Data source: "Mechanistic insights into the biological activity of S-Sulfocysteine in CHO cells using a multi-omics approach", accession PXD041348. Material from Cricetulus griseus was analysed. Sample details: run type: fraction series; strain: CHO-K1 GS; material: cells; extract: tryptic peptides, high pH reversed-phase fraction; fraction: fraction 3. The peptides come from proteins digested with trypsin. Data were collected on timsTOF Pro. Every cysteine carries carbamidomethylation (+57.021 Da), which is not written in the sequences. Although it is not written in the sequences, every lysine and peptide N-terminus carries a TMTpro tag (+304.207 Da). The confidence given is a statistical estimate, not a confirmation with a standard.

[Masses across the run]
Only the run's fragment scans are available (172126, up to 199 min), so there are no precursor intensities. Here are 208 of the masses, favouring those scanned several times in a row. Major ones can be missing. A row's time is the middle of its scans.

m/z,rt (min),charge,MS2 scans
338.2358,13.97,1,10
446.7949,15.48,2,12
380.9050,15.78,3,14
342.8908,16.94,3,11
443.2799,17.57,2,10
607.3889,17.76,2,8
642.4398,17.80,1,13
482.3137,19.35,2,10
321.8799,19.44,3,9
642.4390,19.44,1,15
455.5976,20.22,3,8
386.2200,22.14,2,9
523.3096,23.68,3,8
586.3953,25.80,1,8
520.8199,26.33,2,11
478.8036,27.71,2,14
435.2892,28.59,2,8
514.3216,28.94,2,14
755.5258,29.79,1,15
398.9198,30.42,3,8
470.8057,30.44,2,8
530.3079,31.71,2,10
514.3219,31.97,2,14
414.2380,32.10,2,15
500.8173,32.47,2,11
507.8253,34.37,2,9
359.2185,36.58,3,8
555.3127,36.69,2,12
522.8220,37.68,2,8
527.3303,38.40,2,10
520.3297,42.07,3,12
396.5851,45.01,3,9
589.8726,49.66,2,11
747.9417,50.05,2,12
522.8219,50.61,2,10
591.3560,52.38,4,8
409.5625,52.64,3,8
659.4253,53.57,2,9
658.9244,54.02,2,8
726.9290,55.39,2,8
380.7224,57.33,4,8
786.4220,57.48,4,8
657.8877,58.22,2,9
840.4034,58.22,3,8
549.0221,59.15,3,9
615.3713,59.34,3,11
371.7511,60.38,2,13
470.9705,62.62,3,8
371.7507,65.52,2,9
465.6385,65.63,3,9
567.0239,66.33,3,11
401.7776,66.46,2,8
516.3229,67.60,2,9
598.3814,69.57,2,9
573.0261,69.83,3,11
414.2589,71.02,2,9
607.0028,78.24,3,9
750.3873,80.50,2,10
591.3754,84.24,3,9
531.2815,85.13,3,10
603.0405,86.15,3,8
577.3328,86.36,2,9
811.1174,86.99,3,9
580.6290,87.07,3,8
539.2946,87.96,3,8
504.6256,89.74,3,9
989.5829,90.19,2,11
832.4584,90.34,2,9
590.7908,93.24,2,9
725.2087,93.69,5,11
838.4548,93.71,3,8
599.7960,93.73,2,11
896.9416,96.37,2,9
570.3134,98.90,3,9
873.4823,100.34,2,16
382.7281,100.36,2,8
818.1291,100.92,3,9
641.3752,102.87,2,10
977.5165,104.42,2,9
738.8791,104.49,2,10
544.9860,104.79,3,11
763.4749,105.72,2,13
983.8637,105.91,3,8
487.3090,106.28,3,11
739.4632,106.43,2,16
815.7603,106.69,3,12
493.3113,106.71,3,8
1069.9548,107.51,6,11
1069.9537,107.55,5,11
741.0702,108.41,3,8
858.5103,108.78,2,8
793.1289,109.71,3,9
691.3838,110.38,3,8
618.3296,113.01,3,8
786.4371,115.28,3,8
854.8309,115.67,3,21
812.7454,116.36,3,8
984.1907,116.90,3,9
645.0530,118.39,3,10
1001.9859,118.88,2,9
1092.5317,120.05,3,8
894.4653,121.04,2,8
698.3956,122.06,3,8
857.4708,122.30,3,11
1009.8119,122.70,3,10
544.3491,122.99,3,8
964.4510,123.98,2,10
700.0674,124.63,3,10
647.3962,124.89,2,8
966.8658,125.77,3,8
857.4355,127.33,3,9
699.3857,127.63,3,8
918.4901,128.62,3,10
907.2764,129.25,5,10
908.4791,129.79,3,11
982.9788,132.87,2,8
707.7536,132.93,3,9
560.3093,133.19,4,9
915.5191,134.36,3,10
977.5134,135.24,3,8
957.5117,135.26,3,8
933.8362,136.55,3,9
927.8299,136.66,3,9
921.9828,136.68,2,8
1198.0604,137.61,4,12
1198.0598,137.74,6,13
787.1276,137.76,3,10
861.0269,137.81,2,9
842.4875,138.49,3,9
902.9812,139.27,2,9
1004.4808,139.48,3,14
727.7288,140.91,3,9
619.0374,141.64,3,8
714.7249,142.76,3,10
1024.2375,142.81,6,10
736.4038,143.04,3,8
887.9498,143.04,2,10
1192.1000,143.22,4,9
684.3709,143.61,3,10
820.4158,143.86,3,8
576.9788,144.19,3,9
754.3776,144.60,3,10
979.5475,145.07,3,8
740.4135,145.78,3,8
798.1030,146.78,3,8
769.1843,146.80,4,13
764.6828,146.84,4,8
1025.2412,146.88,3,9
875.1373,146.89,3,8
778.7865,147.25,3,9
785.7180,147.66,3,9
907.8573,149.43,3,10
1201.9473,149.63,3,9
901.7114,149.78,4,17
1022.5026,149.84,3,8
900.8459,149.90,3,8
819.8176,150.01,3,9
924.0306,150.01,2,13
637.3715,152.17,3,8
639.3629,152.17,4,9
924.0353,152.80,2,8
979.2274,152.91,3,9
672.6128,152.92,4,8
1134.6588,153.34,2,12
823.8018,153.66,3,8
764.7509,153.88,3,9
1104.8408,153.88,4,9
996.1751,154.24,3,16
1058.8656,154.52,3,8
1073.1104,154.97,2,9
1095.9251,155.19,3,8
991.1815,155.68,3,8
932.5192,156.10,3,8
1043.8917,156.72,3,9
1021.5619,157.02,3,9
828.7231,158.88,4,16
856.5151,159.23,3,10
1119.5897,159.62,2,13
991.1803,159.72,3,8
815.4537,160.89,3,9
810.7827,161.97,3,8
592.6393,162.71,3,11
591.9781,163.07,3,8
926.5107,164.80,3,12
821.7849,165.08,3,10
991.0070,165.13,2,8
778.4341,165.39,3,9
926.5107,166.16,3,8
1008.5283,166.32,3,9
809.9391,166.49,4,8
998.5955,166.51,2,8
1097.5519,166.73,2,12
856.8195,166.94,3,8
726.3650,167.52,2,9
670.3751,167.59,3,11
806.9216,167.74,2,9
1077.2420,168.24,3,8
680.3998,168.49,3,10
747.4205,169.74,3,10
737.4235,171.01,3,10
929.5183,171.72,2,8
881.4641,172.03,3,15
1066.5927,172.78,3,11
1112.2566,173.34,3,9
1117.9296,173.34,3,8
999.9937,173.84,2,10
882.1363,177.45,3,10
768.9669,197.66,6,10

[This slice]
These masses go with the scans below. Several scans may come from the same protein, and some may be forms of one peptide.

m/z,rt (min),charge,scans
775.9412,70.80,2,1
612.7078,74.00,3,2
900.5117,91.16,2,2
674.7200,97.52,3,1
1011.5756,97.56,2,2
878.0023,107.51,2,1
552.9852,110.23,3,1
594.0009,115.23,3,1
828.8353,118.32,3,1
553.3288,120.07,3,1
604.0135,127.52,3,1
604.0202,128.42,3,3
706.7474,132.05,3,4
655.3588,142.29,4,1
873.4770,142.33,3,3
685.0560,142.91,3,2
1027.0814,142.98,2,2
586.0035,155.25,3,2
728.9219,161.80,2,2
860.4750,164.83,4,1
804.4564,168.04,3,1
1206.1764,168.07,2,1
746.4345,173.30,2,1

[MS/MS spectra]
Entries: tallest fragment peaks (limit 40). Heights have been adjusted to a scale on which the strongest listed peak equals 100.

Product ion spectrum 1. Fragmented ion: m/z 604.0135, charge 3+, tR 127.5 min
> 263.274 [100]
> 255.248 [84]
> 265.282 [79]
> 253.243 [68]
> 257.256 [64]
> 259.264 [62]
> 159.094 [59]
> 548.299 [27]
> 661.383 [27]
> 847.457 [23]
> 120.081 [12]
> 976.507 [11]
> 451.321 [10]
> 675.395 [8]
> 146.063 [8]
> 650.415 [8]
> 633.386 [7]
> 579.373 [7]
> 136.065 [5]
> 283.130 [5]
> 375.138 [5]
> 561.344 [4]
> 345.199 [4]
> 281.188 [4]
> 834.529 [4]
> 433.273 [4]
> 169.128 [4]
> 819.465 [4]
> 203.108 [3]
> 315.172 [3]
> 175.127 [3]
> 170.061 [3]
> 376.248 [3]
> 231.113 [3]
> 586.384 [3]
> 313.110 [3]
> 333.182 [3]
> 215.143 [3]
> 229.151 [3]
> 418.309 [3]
Peptide call: QDLWELAAQK (99%)
Protein: Biliverdin reductase A (Blvra, A0A8C2QCP6)
Matched peaks: 451.321 y(1), 579.373 y(2), 650.415 y(3), 834.529 y(5), 433.273 b(1), 548.299 b(2), 661.383 b(3), 847.457 b(4), 976.507 b(5), 633.386 a(3), 819.465 a(4), 159.094 Imm-W

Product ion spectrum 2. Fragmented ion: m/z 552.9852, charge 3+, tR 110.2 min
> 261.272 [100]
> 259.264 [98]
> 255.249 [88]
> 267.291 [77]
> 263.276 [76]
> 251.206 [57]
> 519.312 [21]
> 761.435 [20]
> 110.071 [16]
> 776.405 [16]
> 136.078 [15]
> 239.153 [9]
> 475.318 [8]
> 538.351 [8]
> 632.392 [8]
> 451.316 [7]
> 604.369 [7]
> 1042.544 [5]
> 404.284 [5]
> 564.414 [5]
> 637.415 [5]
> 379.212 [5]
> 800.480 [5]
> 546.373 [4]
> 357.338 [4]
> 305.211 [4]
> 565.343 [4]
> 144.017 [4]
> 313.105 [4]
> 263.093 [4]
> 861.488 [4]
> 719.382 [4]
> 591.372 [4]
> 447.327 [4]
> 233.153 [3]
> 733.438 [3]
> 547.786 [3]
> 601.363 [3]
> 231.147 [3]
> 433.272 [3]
Peptide call: GLEDGLLGM[+15.9949]K (90%)
Protein: peptidylprolyl isomerase (Fkbp15, A0A8C2LZT7)
Matched peaks: 451.316 y(1), 475.318 b(2), 604.369 b(3), 719.382 b(4), 776.405 b(5), 591.372 y(3)-CH4SO, 447.327 a(2), 305.211 cleaved tag

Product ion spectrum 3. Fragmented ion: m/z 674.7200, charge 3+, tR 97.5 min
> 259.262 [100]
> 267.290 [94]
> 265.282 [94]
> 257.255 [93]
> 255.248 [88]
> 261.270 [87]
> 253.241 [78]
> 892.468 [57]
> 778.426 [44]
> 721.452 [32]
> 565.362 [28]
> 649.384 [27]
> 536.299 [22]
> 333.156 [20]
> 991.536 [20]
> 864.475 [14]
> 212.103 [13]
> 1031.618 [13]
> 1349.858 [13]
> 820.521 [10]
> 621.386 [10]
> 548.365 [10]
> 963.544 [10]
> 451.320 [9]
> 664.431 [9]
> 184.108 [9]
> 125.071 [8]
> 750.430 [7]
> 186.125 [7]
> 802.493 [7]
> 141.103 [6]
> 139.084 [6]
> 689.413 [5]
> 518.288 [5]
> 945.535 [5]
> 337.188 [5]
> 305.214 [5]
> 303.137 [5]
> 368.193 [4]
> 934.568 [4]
Peptide call: SGSLENVPNVGVNK (99%)
Protein: Biliverdin reductase A (Blvra, A0A8C2QCP6)
Matched peaks: 451.320 y(1), 565.362 y(2), 664.431 y(3), 721.452 y(4), 820.521 y(5), 934.568 y(6), 1031.618 y(7), 536.299 b(3), 649.384 b(4), 778.426 b(5), 892.468 b(6), 991.536 b(7), 518.288 b(3)-H2O, 621.386 a(4), 750.430 a(5), 864.475 a(6), 963.544 a(7), 368.193 internal PNVG, 305.214 cleaved tag

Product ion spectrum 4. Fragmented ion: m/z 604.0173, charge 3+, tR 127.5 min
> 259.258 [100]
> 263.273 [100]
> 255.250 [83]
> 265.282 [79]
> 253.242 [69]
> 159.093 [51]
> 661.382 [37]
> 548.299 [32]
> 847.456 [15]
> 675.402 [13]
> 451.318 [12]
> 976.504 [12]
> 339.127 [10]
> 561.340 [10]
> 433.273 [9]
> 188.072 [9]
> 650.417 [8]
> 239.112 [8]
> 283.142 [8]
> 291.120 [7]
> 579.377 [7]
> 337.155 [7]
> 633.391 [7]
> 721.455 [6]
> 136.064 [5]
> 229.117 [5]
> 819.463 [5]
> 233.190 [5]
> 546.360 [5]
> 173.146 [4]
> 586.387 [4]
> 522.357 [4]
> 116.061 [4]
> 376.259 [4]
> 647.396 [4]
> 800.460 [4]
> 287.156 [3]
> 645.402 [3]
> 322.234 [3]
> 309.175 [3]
The same precursor as scan 1 and at about the same time. The peaks in common include that scan's b(1), b(2), b(3), b(4), b(5), y(1), y(2) and y(3).
Peptide call: QDLWELAAQK (99%)
Protein: Biliverdin reductase A (Blvra, A0A8C2QCP6)
Matched peaks: 451.318 y(1), 579.377 y(2), 650.417 y(3), 721.455 y(4), 433.273 b(1), 548.299 b(2), 661.382 b(3), 847.456 b(4), 976.504 b(5), 633.391 a(3), 819.463 a(4), 159.093 Imm-W

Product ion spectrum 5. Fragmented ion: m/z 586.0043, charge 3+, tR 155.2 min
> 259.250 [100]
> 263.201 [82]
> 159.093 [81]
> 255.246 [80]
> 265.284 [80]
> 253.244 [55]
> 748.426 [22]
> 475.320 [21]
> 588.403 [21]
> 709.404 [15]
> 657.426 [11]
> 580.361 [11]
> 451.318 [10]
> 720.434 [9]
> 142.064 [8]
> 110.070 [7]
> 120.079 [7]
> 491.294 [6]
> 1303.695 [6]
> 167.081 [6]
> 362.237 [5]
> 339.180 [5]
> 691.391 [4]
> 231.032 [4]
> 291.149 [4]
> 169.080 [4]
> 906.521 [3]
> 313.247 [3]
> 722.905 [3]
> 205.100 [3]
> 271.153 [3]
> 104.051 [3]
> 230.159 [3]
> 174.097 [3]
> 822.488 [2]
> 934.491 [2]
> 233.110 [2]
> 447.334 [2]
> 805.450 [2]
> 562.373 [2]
Peptide call: GLLCWIEEK (99%)
Protein: Biliverdin reductase A (Blvra, A0A8C2QCP6)
Matched peaks: 451.318 y(1), 580.361 y(2), 709.404 y(3), 822.488 y(4), 362.237 b(1), 475.320 b(2), 588.403 b(3), 748.426 b(4), 691.391 y(3)-H2O, 720.434 a(4), 159.093 Imm-W

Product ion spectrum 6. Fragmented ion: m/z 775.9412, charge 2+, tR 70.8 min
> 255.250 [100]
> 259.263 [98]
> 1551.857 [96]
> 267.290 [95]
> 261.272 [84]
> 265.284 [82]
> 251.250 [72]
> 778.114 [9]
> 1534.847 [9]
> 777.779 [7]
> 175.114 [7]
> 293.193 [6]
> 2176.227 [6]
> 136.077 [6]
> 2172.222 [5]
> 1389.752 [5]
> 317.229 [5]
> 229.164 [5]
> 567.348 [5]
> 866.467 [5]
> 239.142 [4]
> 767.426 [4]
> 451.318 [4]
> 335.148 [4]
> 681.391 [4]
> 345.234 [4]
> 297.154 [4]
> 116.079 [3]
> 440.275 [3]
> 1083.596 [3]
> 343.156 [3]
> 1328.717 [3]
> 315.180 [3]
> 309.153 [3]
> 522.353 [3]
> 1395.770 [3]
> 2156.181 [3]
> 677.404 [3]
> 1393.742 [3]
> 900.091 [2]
Peptide call: YVNGQYAK (90%)
Protein: peptidylprolyl isomerase (Fkbp15, A0A8C2LZT7)
Matched peaks: 451.318 y(1), 522.353 y(2), 1083.596 y(7), 567.348 b(2), 681.391 b(3), 866.467 b(5), 440.275 a(1), 767.426 precursor-NH3++, 136.077 Imm-Y

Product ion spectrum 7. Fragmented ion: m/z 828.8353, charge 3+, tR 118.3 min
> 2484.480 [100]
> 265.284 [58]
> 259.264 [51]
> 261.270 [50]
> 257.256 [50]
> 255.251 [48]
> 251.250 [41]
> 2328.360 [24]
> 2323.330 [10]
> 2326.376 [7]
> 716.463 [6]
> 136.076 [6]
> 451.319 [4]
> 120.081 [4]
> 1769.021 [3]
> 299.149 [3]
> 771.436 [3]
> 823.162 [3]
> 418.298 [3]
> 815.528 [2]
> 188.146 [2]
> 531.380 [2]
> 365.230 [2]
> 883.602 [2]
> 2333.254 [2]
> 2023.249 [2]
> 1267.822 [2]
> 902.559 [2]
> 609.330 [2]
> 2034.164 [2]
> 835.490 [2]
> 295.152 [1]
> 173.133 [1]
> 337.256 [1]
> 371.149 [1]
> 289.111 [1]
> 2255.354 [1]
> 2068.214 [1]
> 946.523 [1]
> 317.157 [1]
Peptide call: LLGQVSAEDLAAEKK (90%)
Protein: Biliverdin reductase A (Blvra, A0A8C2QCP6)
Matched peaks: 451.319 y(1), 1267.822 y(6), 835.490 y(10)++, 1769.021 y(11), 418.298 b(1), 531.380 b(2), 716.463 b(4), 815.528 b(5), 902.559 b(6), 2034.164 b(14), 823.162 precursor-NH3+++, 2484.480 precursor

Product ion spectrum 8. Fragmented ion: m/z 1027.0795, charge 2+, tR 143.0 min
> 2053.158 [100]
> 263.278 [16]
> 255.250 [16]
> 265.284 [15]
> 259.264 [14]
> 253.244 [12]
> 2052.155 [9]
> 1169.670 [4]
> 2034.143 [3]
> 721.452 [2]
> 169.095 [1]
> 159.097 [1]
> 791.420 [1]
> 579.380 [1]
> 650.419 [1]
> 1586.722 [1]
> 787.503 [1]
Against scan 4, this peptide measures about 243.11 Da heavier. Recurring here: scan 4's y(2), y(3) and y(4). Shifted by that mass: that scan's b(2) to 791.420 (b(5) here).
Peptide call: TAAQDLWELAAQK (90%)
Protein: Biliverdin reductase A (Blvra, A0A8C2QCP6)
Matched peaks: 579.380 y(2), 650.419 y(3), 721.452 y(4), 791.420 b(5), 2053.158 precursor

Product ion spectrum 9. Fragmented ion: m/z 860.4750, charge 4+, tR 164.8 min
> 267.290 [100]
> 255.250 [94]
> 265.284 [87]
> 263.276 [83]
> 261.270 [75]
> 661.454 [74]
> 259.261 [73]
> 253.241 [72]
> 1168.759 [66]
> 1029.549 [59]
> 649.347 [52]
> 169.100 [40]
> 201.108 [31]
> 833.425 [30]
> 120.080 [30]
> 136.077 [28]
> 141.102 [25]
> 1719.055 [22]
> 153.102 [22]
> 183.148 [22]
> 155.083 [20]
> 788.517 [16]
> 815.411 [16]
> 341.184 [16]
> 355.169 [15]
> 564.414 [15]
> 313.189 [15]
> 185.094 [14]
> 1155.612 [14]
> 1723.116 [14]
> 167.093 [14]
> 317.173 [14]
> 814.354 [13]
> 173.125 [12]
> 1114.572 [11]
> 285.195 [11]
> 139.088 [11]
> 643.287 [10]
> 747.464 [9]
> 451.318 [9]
Peptide call: DSAAPSPVPAADSLSGDPMVTPPISLPLK (90%)
Protein: peptidylprolyl isomerase (Fkbp15, A0A8C2LZT7)
Matched peaks: 451.318 y(1), 661.454 y(3), 1168.759 y(8), 649.347 b(4), 833.425 b(6), 1029.549 b(8), 815.411 b(6)-H2O

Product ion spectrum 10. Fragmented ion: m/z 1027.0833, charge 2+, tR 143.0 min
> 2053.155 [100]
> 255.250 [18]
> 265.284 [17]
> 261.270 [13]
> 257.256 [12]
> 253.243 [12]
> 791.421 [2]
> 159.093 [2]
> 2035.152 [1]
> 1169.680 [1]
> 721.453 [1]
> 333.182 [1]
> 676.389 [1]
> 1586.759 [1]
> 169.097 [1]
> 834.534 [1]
Compared with scan 4, this peptide measures about 243.12 Da heavier. Recurring here: that scan's y(4). Moved by the same mass: that scan's b(1) to 676.389 (b(4) here), b(2) to 791.421 (b(5) here).
Peptide call: TAAQDLWELAAQK (90%)
Protein: Biliverdin reductase A (Blvra, A0A8C2QCP6)
Matched peaks: 721.453 y(4), 834.534 y(5), 676.389 b(4), 791.421 b(5), 2053.155 precursor, 159.093 Imm-W

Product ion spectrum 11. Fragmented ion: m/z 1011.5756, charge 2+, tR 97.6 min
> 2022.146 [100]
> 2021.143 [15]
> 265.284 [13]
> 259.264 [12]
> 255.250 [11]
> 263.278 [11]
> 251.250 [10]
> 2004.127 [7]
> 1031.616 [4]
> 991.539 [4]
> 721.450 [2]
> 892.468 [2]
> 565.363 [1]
Same neutral mass as scan 3, at another charge and at about the same time. Shared peaks include that scan's b(6), b(7), y(2), y(4) and y(7).
Peptide call: SGSLENVPNVGVNK (90%)
Protein: Biliverdin reductase A (Blvra, A0A8C2QCP6)
Matched peaks: 565.363 y(2), 721.450 y(4), 1031.616 y(7), 892.468 b(6), 991.539 b(7), 2022.146 precursor

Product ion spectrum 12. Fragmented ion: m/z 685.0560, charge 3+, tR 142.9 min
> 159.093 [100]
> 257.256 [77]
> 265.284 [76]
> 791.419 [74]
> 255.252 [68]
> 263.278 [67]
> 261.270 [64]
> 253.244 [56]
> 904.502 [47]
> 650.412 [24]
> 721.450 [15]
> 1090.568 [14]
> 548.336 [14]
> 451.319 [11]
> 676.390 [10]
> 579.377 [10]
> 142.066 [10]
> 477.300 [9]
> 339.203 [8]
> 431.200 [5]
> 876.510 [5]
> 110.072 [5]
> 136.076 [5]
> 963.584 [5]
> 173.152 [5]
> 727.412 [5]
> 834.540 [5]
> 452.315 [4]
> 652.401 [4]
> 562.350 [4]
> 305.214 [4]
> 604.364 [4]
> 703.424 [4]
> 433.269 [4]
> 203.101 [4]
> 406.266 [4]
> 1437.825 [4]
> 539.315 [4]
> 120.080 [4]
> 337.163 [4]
Same neutral mass as scan 8, at another charge and at about the same time. The peaks in common include that scan's b(5), y(2), y(3) and y(4).
Peptide call: TAAQDLWELAAQK (99%)
Protein: Biliverdin reductase A (Blvra, A0A8C2QCP6)
Matched peaks: 451.319 y(1), 579.377 y(2), 650.412 y(3), 721.450 y(4), 834.540 y(5), 963.584 y(6), 406.266 b(1), 477.300 b(2), 548.336 b(3), 676.390 b(4), 791.419 b(5), 904.502 b(6), 1090.568 b(7), 562.350 y(2)-NH3, 876.510 a(6), 159.093 Imm-W, 305.214 cleaved tag

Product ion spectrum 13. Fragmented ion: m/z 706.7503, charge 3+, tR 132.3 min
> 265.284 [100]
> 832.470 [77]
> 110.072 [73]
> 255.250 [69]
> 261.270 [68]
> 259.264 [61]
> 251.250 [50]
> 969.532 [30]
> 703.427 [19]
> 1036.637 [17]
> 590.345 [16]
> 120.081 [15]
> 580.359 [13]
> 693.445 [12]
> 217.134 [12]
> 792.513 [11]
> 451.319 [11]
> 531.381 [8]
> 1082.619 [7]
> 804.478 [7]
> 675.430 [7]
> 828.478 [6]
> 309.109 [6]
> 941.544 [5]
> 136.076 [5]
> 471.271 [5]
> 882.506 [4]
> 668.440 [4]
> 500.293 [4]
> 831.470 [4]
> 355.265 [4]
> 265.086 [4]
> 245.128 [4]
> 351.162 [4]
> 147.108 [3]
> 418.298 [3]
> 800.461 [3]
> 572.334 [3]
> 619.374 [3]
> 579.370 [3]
Peptide call: PTSLEHIPFVIEK (90%); or ILHCLGLAEDIQK (5%)
More than one sequence is compatible with the scan.
Matched peaks for the leading candidate: 451.319 y(1), 580.359 y(2), 693.445 y(3), 792.513 y(4), 1036.637 y(6), 590.345 b(3), 703.427 b(4), 832.470 b(5), 969.532 b(6), 1082.619 b(7), 675.430 y(3)-H2O, 572.334 b(3)-H2O, 804.478 a(5), 217.134 internal PF-CO, 245.128 internal PF, 110.072 Imm-H, 120.081 Imm-F

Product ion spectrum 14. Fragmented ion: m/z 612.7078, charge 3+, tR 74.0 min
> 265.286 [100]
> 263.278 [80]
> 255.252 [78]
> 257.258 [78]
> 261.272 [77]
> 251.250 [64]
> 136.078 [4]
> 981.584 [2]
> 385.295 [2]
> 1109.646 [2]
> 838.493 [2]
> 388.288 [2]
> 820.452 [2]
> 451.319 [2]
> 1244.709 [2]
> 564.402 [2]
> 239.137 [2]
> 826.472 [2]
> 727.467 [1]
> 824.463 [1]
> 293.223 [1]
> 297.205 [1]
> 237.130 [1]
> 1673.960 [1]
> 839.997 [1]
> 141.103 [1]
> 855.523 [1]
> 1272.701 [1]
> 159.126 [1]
Peptide call: KEDQYLK (90%)
Protein: Biliverdin reductase A (Blvra, A0A8C2QCP6)
Matched peaks: 451.319 y(1), 564.402 y(2), 727.467 y(3), 855.523 y(4), 981.584 b(3), 1109.646 b(4), 1272.701 b(5), 838.493 y(4)-NH3, 1244.709 a(5), 136.078 Imm-Y

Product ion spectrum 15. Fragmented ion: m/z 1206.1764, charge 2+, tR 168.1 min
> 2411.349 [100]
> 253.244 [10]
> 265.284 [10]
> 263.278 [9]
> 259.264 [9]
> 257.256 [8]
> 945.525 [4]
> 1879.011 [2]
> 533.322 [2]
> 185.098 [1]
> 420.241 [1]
Peptide call: DLPSLDPLPPYVLAEAQLR (60%)
Protein: Cytoplasmic tRNA 2-thiolation protein 2 (Ctu2, A0A9J7JJH9), if the peptide is right
Matched peaks: 1879.011 y(17), 420.241 b(1), 533.322 b(2), 945.525 b(6), 2411.349 precursor

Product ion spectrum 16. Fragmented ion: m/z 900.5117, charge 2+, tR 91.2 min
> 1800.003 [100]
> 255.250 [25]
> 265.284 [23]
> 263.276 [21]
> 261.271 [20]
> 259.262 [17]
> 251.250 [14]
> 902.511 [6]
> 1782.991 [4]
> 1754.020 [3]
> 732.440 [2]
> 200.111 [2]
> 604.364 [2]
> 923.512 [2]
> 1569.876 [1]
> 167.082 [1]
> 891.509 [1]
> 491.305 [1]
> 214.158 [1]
Peptide call: MTVQLETQNK (60%)
Protein: Biliverdin reductase A (Blvra, A0A8C2QCP6), if the peptide is right
Matched peaks: 923.512 y(5), 891.509 precursor-H2O++

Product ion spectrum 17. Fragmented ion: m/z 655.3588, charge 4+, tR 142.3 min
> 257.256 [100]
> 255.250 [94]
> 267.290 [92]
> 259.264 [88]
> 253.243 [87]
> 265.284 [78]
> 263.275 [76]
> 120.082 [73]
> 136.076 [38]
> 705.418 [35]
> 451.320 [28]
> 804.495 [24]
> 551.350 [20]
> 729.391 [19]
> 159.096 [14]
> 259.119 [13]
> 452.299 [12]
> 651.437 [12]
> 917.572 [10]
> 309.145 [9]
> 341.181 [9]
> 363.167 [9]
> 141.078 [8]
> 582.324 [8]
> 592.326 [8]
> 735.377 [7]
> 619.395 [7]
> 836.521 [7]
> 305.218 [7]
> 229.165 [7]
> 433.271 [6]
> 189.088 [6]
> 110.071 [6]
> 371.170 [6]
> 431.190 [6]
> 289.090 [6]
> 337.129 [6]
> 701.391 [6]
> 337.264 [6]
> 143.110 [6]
Peptide call: FVPGVIYVDEGAACGQSLK (90%)
Protein: Cytoplasmic tRNA 2-thiolation protein 2 (Ctu2, A0A9J7JJH9)
Matched peaks: 451.320 y(1), 651.437 y(3), 836.521 y(5), 551.350 b(2), 705.418 b(4), 804.495 b(5), 917.572 b(6), 120.082 Imm-F, 136.076 Imm-Y

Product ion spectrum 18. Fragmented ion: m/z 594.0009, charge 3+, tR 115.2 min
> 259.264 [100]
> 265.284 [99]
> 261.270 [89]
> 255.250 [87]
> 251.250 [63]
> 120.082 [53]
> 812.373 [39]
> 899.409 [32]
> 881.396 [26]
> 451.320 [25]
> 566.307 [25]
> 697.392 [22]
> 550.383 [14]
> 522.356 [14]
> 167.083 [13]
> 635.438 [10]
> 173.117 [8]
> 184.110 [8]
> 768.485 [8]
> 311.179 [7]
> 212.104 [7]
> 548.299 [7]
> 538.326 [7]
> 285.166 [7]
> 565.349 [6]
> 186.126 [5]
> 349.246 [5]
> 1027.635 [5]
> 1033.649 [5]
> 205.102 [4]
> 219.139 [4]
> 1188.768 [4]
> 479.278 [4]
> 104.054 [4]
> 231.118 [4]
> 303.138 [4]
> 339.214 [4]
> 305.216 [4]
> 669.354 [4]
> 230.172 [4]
Peptide call: SSSMDSLAFVK (99%)
Protein: Carnitine O-acetyltransferase (Crat, G3IL47)
Matched peaks: 451.320 y(1), 550.383 y(2), 768.485 y(4), 479.278 b(2), 566.307 b(3), 812.373 b(5), 899.409 b(6), 548.299 b(3)-H2O, 881.396 b(6)-H2O, 538.326 a(3), 104.054 Imm-M, 120.082 Imm-F

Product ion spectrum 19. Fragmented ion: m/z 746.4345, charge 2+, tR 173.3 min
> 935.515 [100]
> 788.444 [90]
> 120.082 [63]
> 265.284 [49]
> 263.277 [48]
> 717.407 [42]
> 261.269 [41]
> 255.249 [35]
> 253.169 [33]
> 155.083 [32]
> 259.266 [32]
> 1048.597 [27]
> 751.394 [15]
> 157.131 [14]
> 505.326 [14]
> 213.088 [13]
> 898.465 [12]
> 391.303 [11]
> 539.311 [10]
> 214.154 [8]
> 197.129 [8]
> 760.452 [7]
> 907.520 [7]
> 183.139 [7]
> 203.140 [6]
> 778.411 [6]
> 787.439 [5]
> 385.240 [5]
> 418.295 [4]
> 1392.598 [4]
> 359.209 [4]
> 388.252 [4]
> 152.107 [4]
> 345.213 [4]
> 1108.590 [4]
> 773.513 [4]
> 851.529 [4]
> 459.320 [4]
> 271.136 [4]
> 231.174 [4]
Peptide call: LSPDAFIQIAL (90%)
Protein: Carnitine O-acetyltransferase (Crat, G3IL47)
Matched peaks: 203.140 y(2), 418.295 b(1), 505.326 b(2), 717.407 b(4), 788.444 b(5), 935.515 b(6), 1048.597 b(7), 760.452 a(5), 907.520 a(6), 213.088 internal PD, 120.082 Imm-F

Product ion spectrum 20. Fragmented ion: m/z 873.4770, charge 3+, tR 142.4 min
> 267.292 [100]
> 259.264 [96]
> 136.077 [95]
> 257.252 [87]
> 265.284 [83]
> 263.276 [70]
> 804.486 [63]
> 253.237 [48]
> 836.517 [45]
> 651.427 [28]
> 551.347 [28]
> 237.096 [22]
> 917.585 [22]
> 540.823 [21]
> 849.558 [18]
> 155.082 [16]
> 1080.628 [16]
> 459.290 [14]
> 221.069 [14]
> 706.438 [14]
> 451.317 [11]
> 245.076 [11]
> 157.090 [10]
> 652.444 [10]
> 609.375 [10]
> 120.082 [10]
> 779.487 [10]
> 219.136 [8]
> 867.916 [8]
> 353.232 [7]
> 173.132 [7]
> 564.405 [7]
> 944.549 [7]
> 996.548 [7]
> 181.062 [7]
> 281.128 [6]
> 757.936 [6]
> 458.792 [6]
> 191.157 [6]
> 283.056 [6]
Same neutral mass as scan 17, at another charge and at about the same time. Recurring here: that scan's b(2), b(5), b(6), y(1), y(3) and y(5).
Peptide call: FVPGVIYVDEGAACGQSLK (99%)
Protein: Cytoplasmic tRNA 2-thiolation protein 2 (Ctu2, A0A9J7JJH9)
Matched peaks: 451.317 y(1), 564.405 y(2), 651.427 y(3), 779.487 y(4), 836.517 y(5), 996.548 y(6), 551.347 b(2), 804.486 b(5), 917.585 b(6), 1080.628 b(7), 120.082 Imm-F, 136.077 Imm-Y

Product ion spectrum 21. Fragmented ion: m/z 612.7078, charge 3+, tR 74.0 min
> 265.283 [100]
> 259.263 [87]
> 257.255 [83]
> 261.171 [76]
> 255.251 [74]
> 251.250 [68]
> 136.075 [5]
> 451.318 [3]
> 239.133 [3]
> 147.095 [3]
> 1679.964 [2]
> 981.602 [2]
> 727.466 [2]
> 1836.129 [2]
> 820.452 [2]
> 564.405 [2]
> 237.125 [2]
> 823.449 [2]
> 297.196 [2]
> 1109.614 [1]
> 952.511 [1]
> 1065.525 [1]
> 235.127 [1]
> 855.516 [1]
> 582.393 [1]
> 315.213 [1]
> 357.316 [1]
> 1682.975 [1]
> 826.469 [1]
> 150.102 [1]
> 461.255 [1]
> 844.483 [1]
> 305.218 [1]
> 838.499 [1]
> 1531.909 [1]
The same precursor as scan 14 and at about the same time. Shared peaks include that scan's b(3), y(1), y(2), y(3) and y(4).
Peptide call: KEDQYLK (90%)
Protein: Biliverdin reductase A (Blvra, A0A8C2QCP6)
Matched peaks: 451.318 y(1), 564.405 y(2), 727.466 y(3), 855.516 y(4), 981.602 b(3), 838.499 y(4)-NH3, 136.075 Imm-Y

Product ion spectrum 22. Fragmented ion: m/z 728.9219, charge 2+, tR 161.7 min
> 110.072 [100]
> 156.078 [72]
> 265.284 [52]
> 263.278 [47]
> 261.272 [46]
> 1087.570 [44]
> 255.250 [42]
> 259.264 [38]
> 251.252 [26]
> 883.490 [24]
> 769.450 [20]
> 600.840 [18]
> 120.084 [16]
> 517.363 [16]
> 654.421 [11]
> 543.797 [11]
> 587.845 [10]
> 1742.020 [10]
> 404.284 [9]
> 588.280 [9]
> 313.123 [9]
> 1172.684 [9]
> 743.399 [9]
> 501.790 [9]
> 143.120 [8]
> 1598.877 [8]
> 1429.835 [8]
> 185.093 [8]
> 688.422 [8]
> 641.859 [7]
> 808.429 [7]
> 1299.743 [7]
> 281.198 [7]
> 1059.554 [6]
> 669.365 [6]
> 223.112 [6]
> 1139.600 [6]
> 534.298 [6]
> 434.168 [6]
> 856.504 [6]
Peptide call: none found

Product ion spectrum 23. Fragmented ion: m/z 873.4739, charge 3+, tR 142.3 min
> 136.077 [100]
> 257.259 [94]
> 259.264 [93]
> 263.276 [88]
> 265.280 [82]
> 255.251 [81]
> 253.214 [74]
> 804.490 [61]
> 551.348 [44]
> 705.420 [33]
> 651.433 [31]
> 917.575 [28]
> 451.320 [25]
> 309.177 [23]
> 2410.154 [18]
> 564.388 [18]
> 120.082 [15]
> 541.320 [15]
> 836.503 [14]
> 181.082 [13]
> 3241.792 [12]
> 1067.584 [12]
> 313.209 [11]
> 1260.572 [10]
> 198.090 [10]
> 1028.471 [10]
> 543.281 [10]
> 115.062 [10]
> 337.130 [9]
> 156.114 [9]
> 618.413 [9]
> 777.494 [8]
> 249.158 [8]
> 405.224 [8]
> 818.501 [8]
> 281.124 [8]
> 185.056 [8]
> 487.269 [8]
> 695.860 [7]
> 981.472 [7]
Same neutral mass as scan 17, in a different charge state and at about the same time. Shared peaks include that scan's b(2), b(4), b(5), b(6), y(1), y(3) and y(5).
Peptide call: FVPGVIYVDEGAACGQSLK (90%)
Protein: Cytoplasmic tRNA 2-thiolation protein 2 (Ctu2, A0A9J7JJH9)
Matched peaks: 451.320 y(1), 651.433 y(3), 836.503 y(5), 1067.584 y(7), 551.348 b(2), 705.420 b(4), 804.490 b(5), 917.575 b(6), 818.501 y(5)-H2O, 120.082 Imm-F, 136.077 Imm-Y

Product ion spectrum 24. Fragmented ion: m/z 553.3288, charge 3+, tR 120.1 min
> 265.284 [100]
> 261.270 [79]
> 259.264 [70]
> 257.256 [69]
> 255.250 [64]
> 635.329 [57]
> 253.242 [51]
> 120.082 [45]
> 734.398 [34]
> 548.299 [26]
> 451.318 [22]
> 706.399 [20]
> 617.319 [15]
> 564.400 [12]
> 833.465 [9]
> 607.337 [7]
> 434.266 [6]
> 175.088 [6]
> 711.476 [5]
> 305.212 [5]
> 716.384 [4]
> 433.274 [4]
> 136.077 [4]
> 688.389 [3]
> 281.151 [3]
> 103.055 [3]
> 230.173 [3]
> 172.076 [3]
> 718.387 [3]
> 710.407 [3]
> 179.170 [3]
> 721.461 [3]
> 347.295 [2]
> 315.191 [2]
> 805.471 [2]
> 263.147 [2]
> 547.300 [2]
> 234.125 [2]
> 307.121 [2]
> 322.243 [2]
Peptide call: QDSVVNFLK (99%)
Protein: Carnitine O-acetyltransferase (Crat, G3IL47)
Matched peaks: 451.318 y(1), 564.400 y(2), 711.476 y(3), 433.274 b(1), 548.299 b(2), 635.329 b(3), 734.398 b(4), 833.465 b(5), 617.319 b(3)-H2O, 716.384 b(4)-H2O, 607.337 a(3), 706.399 a(4), 805.471 a(5), 120.082 Imm-F, 305.212 cleaved tag

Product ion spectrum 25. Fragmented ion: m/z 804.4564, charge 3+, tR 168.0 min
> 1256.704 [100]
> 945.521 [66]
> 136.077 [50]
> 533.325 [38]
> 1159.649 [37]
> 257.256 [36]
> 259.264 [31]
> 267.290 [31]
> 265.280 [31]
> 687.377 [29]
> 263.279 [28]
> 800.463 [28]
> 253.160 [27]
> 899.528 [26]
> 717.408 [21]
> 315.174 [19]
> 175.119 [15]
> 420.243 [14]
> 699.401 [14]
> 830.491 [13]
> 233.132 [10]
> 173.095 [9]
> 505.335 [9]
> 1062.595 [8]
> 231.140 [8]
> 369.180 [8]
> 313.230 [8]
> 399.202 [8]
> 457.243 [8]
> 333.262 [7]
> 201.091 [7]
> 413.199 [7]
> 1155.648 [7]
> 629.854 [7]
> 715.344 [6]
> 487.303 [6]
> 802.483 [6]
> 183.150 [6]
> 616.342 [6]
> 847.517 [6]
Peptide call: DLPSLDPLPPYVLAEAQLR (99%)
Protein: Cytoplasmic tRNA 2-thiolation protein 2 (Ctu2, A0A9J7JJH9)
Matched peaks: 175.119 y(1), 487.303 y(4), 616.342 y(5), 687.377 y(6), 800.463 y(7), 899.528 y(8), 1062.595 y(9), 1159.649 y(10), 1256.704 y(11), 420.243 b(1), 533.325 b(2), 717.408 b(4), 830.491 b(5), 945.521 b(6), 1155.648 b(8), 699.401 b(4)-H2O, 505.335 a(2), 457.243 internal PPYV, 136.077 Imm-Y

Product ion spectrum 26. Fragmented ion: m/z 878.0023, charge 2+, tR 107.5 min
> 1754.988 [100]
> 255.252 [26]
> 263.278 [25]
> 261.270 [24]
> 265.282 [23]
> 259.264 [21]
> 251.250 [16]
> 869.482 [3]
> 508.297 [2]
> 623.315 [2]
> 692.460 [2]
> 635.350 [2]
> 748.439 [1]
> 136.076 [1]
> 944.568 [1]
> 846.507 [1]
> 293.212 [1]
Peptide call: CLGLAEDIQK (75%)
Protein: Biliverdin reductase A (Blvra, A0A8C2QCP6), if the peptide is right
Matched peaks: 692.460 y(3), 635.350 b(3), 748.439 b(4), 869.482 precursor-NH3++, 1754.988 precursor

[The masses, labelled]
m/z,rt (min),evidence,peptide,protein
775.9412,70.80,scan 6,YVNGQYAK,Fkbp15
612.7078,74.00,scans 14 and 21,KEDQYLK,Blvra
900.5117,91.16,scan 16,MTVQLETQNK (uncertain),"Blvra, if the peptide is right"
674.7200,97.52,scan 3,SGSLENVPNVGVNK,Blvra
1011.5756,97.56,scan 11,SGSLENVPNVGVNK,Blvra
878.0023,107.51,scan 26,CLGLAEDIQK (uncertain),"Blvra, if the peptide is right"
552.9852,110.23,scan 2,GLEDGLLGM[+15.9949]K,Fkbp15
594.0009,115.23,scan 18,SSSMDSLAFVK,Crat
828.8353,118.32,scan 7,LLGQVSAEDLAAEKK,Blvra
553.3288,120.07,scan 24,QDSVVNFLK,Crat
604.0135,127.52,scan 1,QDLWELAAQK,Blvra
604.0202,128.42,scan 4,QDLWELAAQK,Blvra
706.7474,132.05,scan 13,PTSLEHIPFVIEK,-
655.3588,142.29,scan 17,FVPGVIYVDEGAACGQSLK,Ctu2
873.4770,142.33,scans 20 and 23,FVPGVIYVDEGAACGQSLK,Ctu2
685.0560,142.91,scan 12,TAAQDLWELAAQK,Blvra
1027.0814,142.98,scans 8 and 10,TAAQDLWELAAQK,Blvra
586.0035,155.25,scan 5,GLLCWIEEK,Blvra
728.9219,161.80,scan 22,no label,-
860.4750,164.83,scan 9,DSAAPSPVPAADSLSGDPMVTPPISLPLK,Fkbp15
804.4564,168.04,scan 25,DLPSLDPLPPYVLAEAQLR,Ctu2
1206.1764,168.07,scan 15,DLPSLDPLPPYVLAEAQLR (uncertain),"Ctu2, if the peptide is right"
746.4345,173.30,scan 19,LSPDAFIQIAL,Crat

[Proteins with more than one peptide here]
- Scans 1, 3, 4, 5, 7, 8, 10, 11, 12, 14 and 21: 6 peptides of Biliverdin reductase A (Blvra, A0A8C2QCP6). These scans cover residues 104-116, 193-199, 210-218, 234-247 and 261-275 of its 295 residues. Scans 16 and 26 may belong here too.
- Scans 2, 6 and 9: 3 peptides of peptidylprolyl isomerase (Fkbp15, A0A8C2LZT7). These scans cover residues 85-92, 240-249 and 306-334 of its 1215 residues.
- Scans 17, 20, 23 and 25: 2 peptides of Cytoplasmic tRNA 2-thiolation protein 2 (Ctu2, A0A9J7JJH9). These scans cover residues 106-124 and 469-487 of its 537 residues. Scan 15 may belong here too.
- Scans 18, 19 and 24: 3 peptides of Carnitine O-acetyltransferase (Crat, G3IL47). These scans cover residues 187-195, 427-437 and 470-480 of its 626 residues.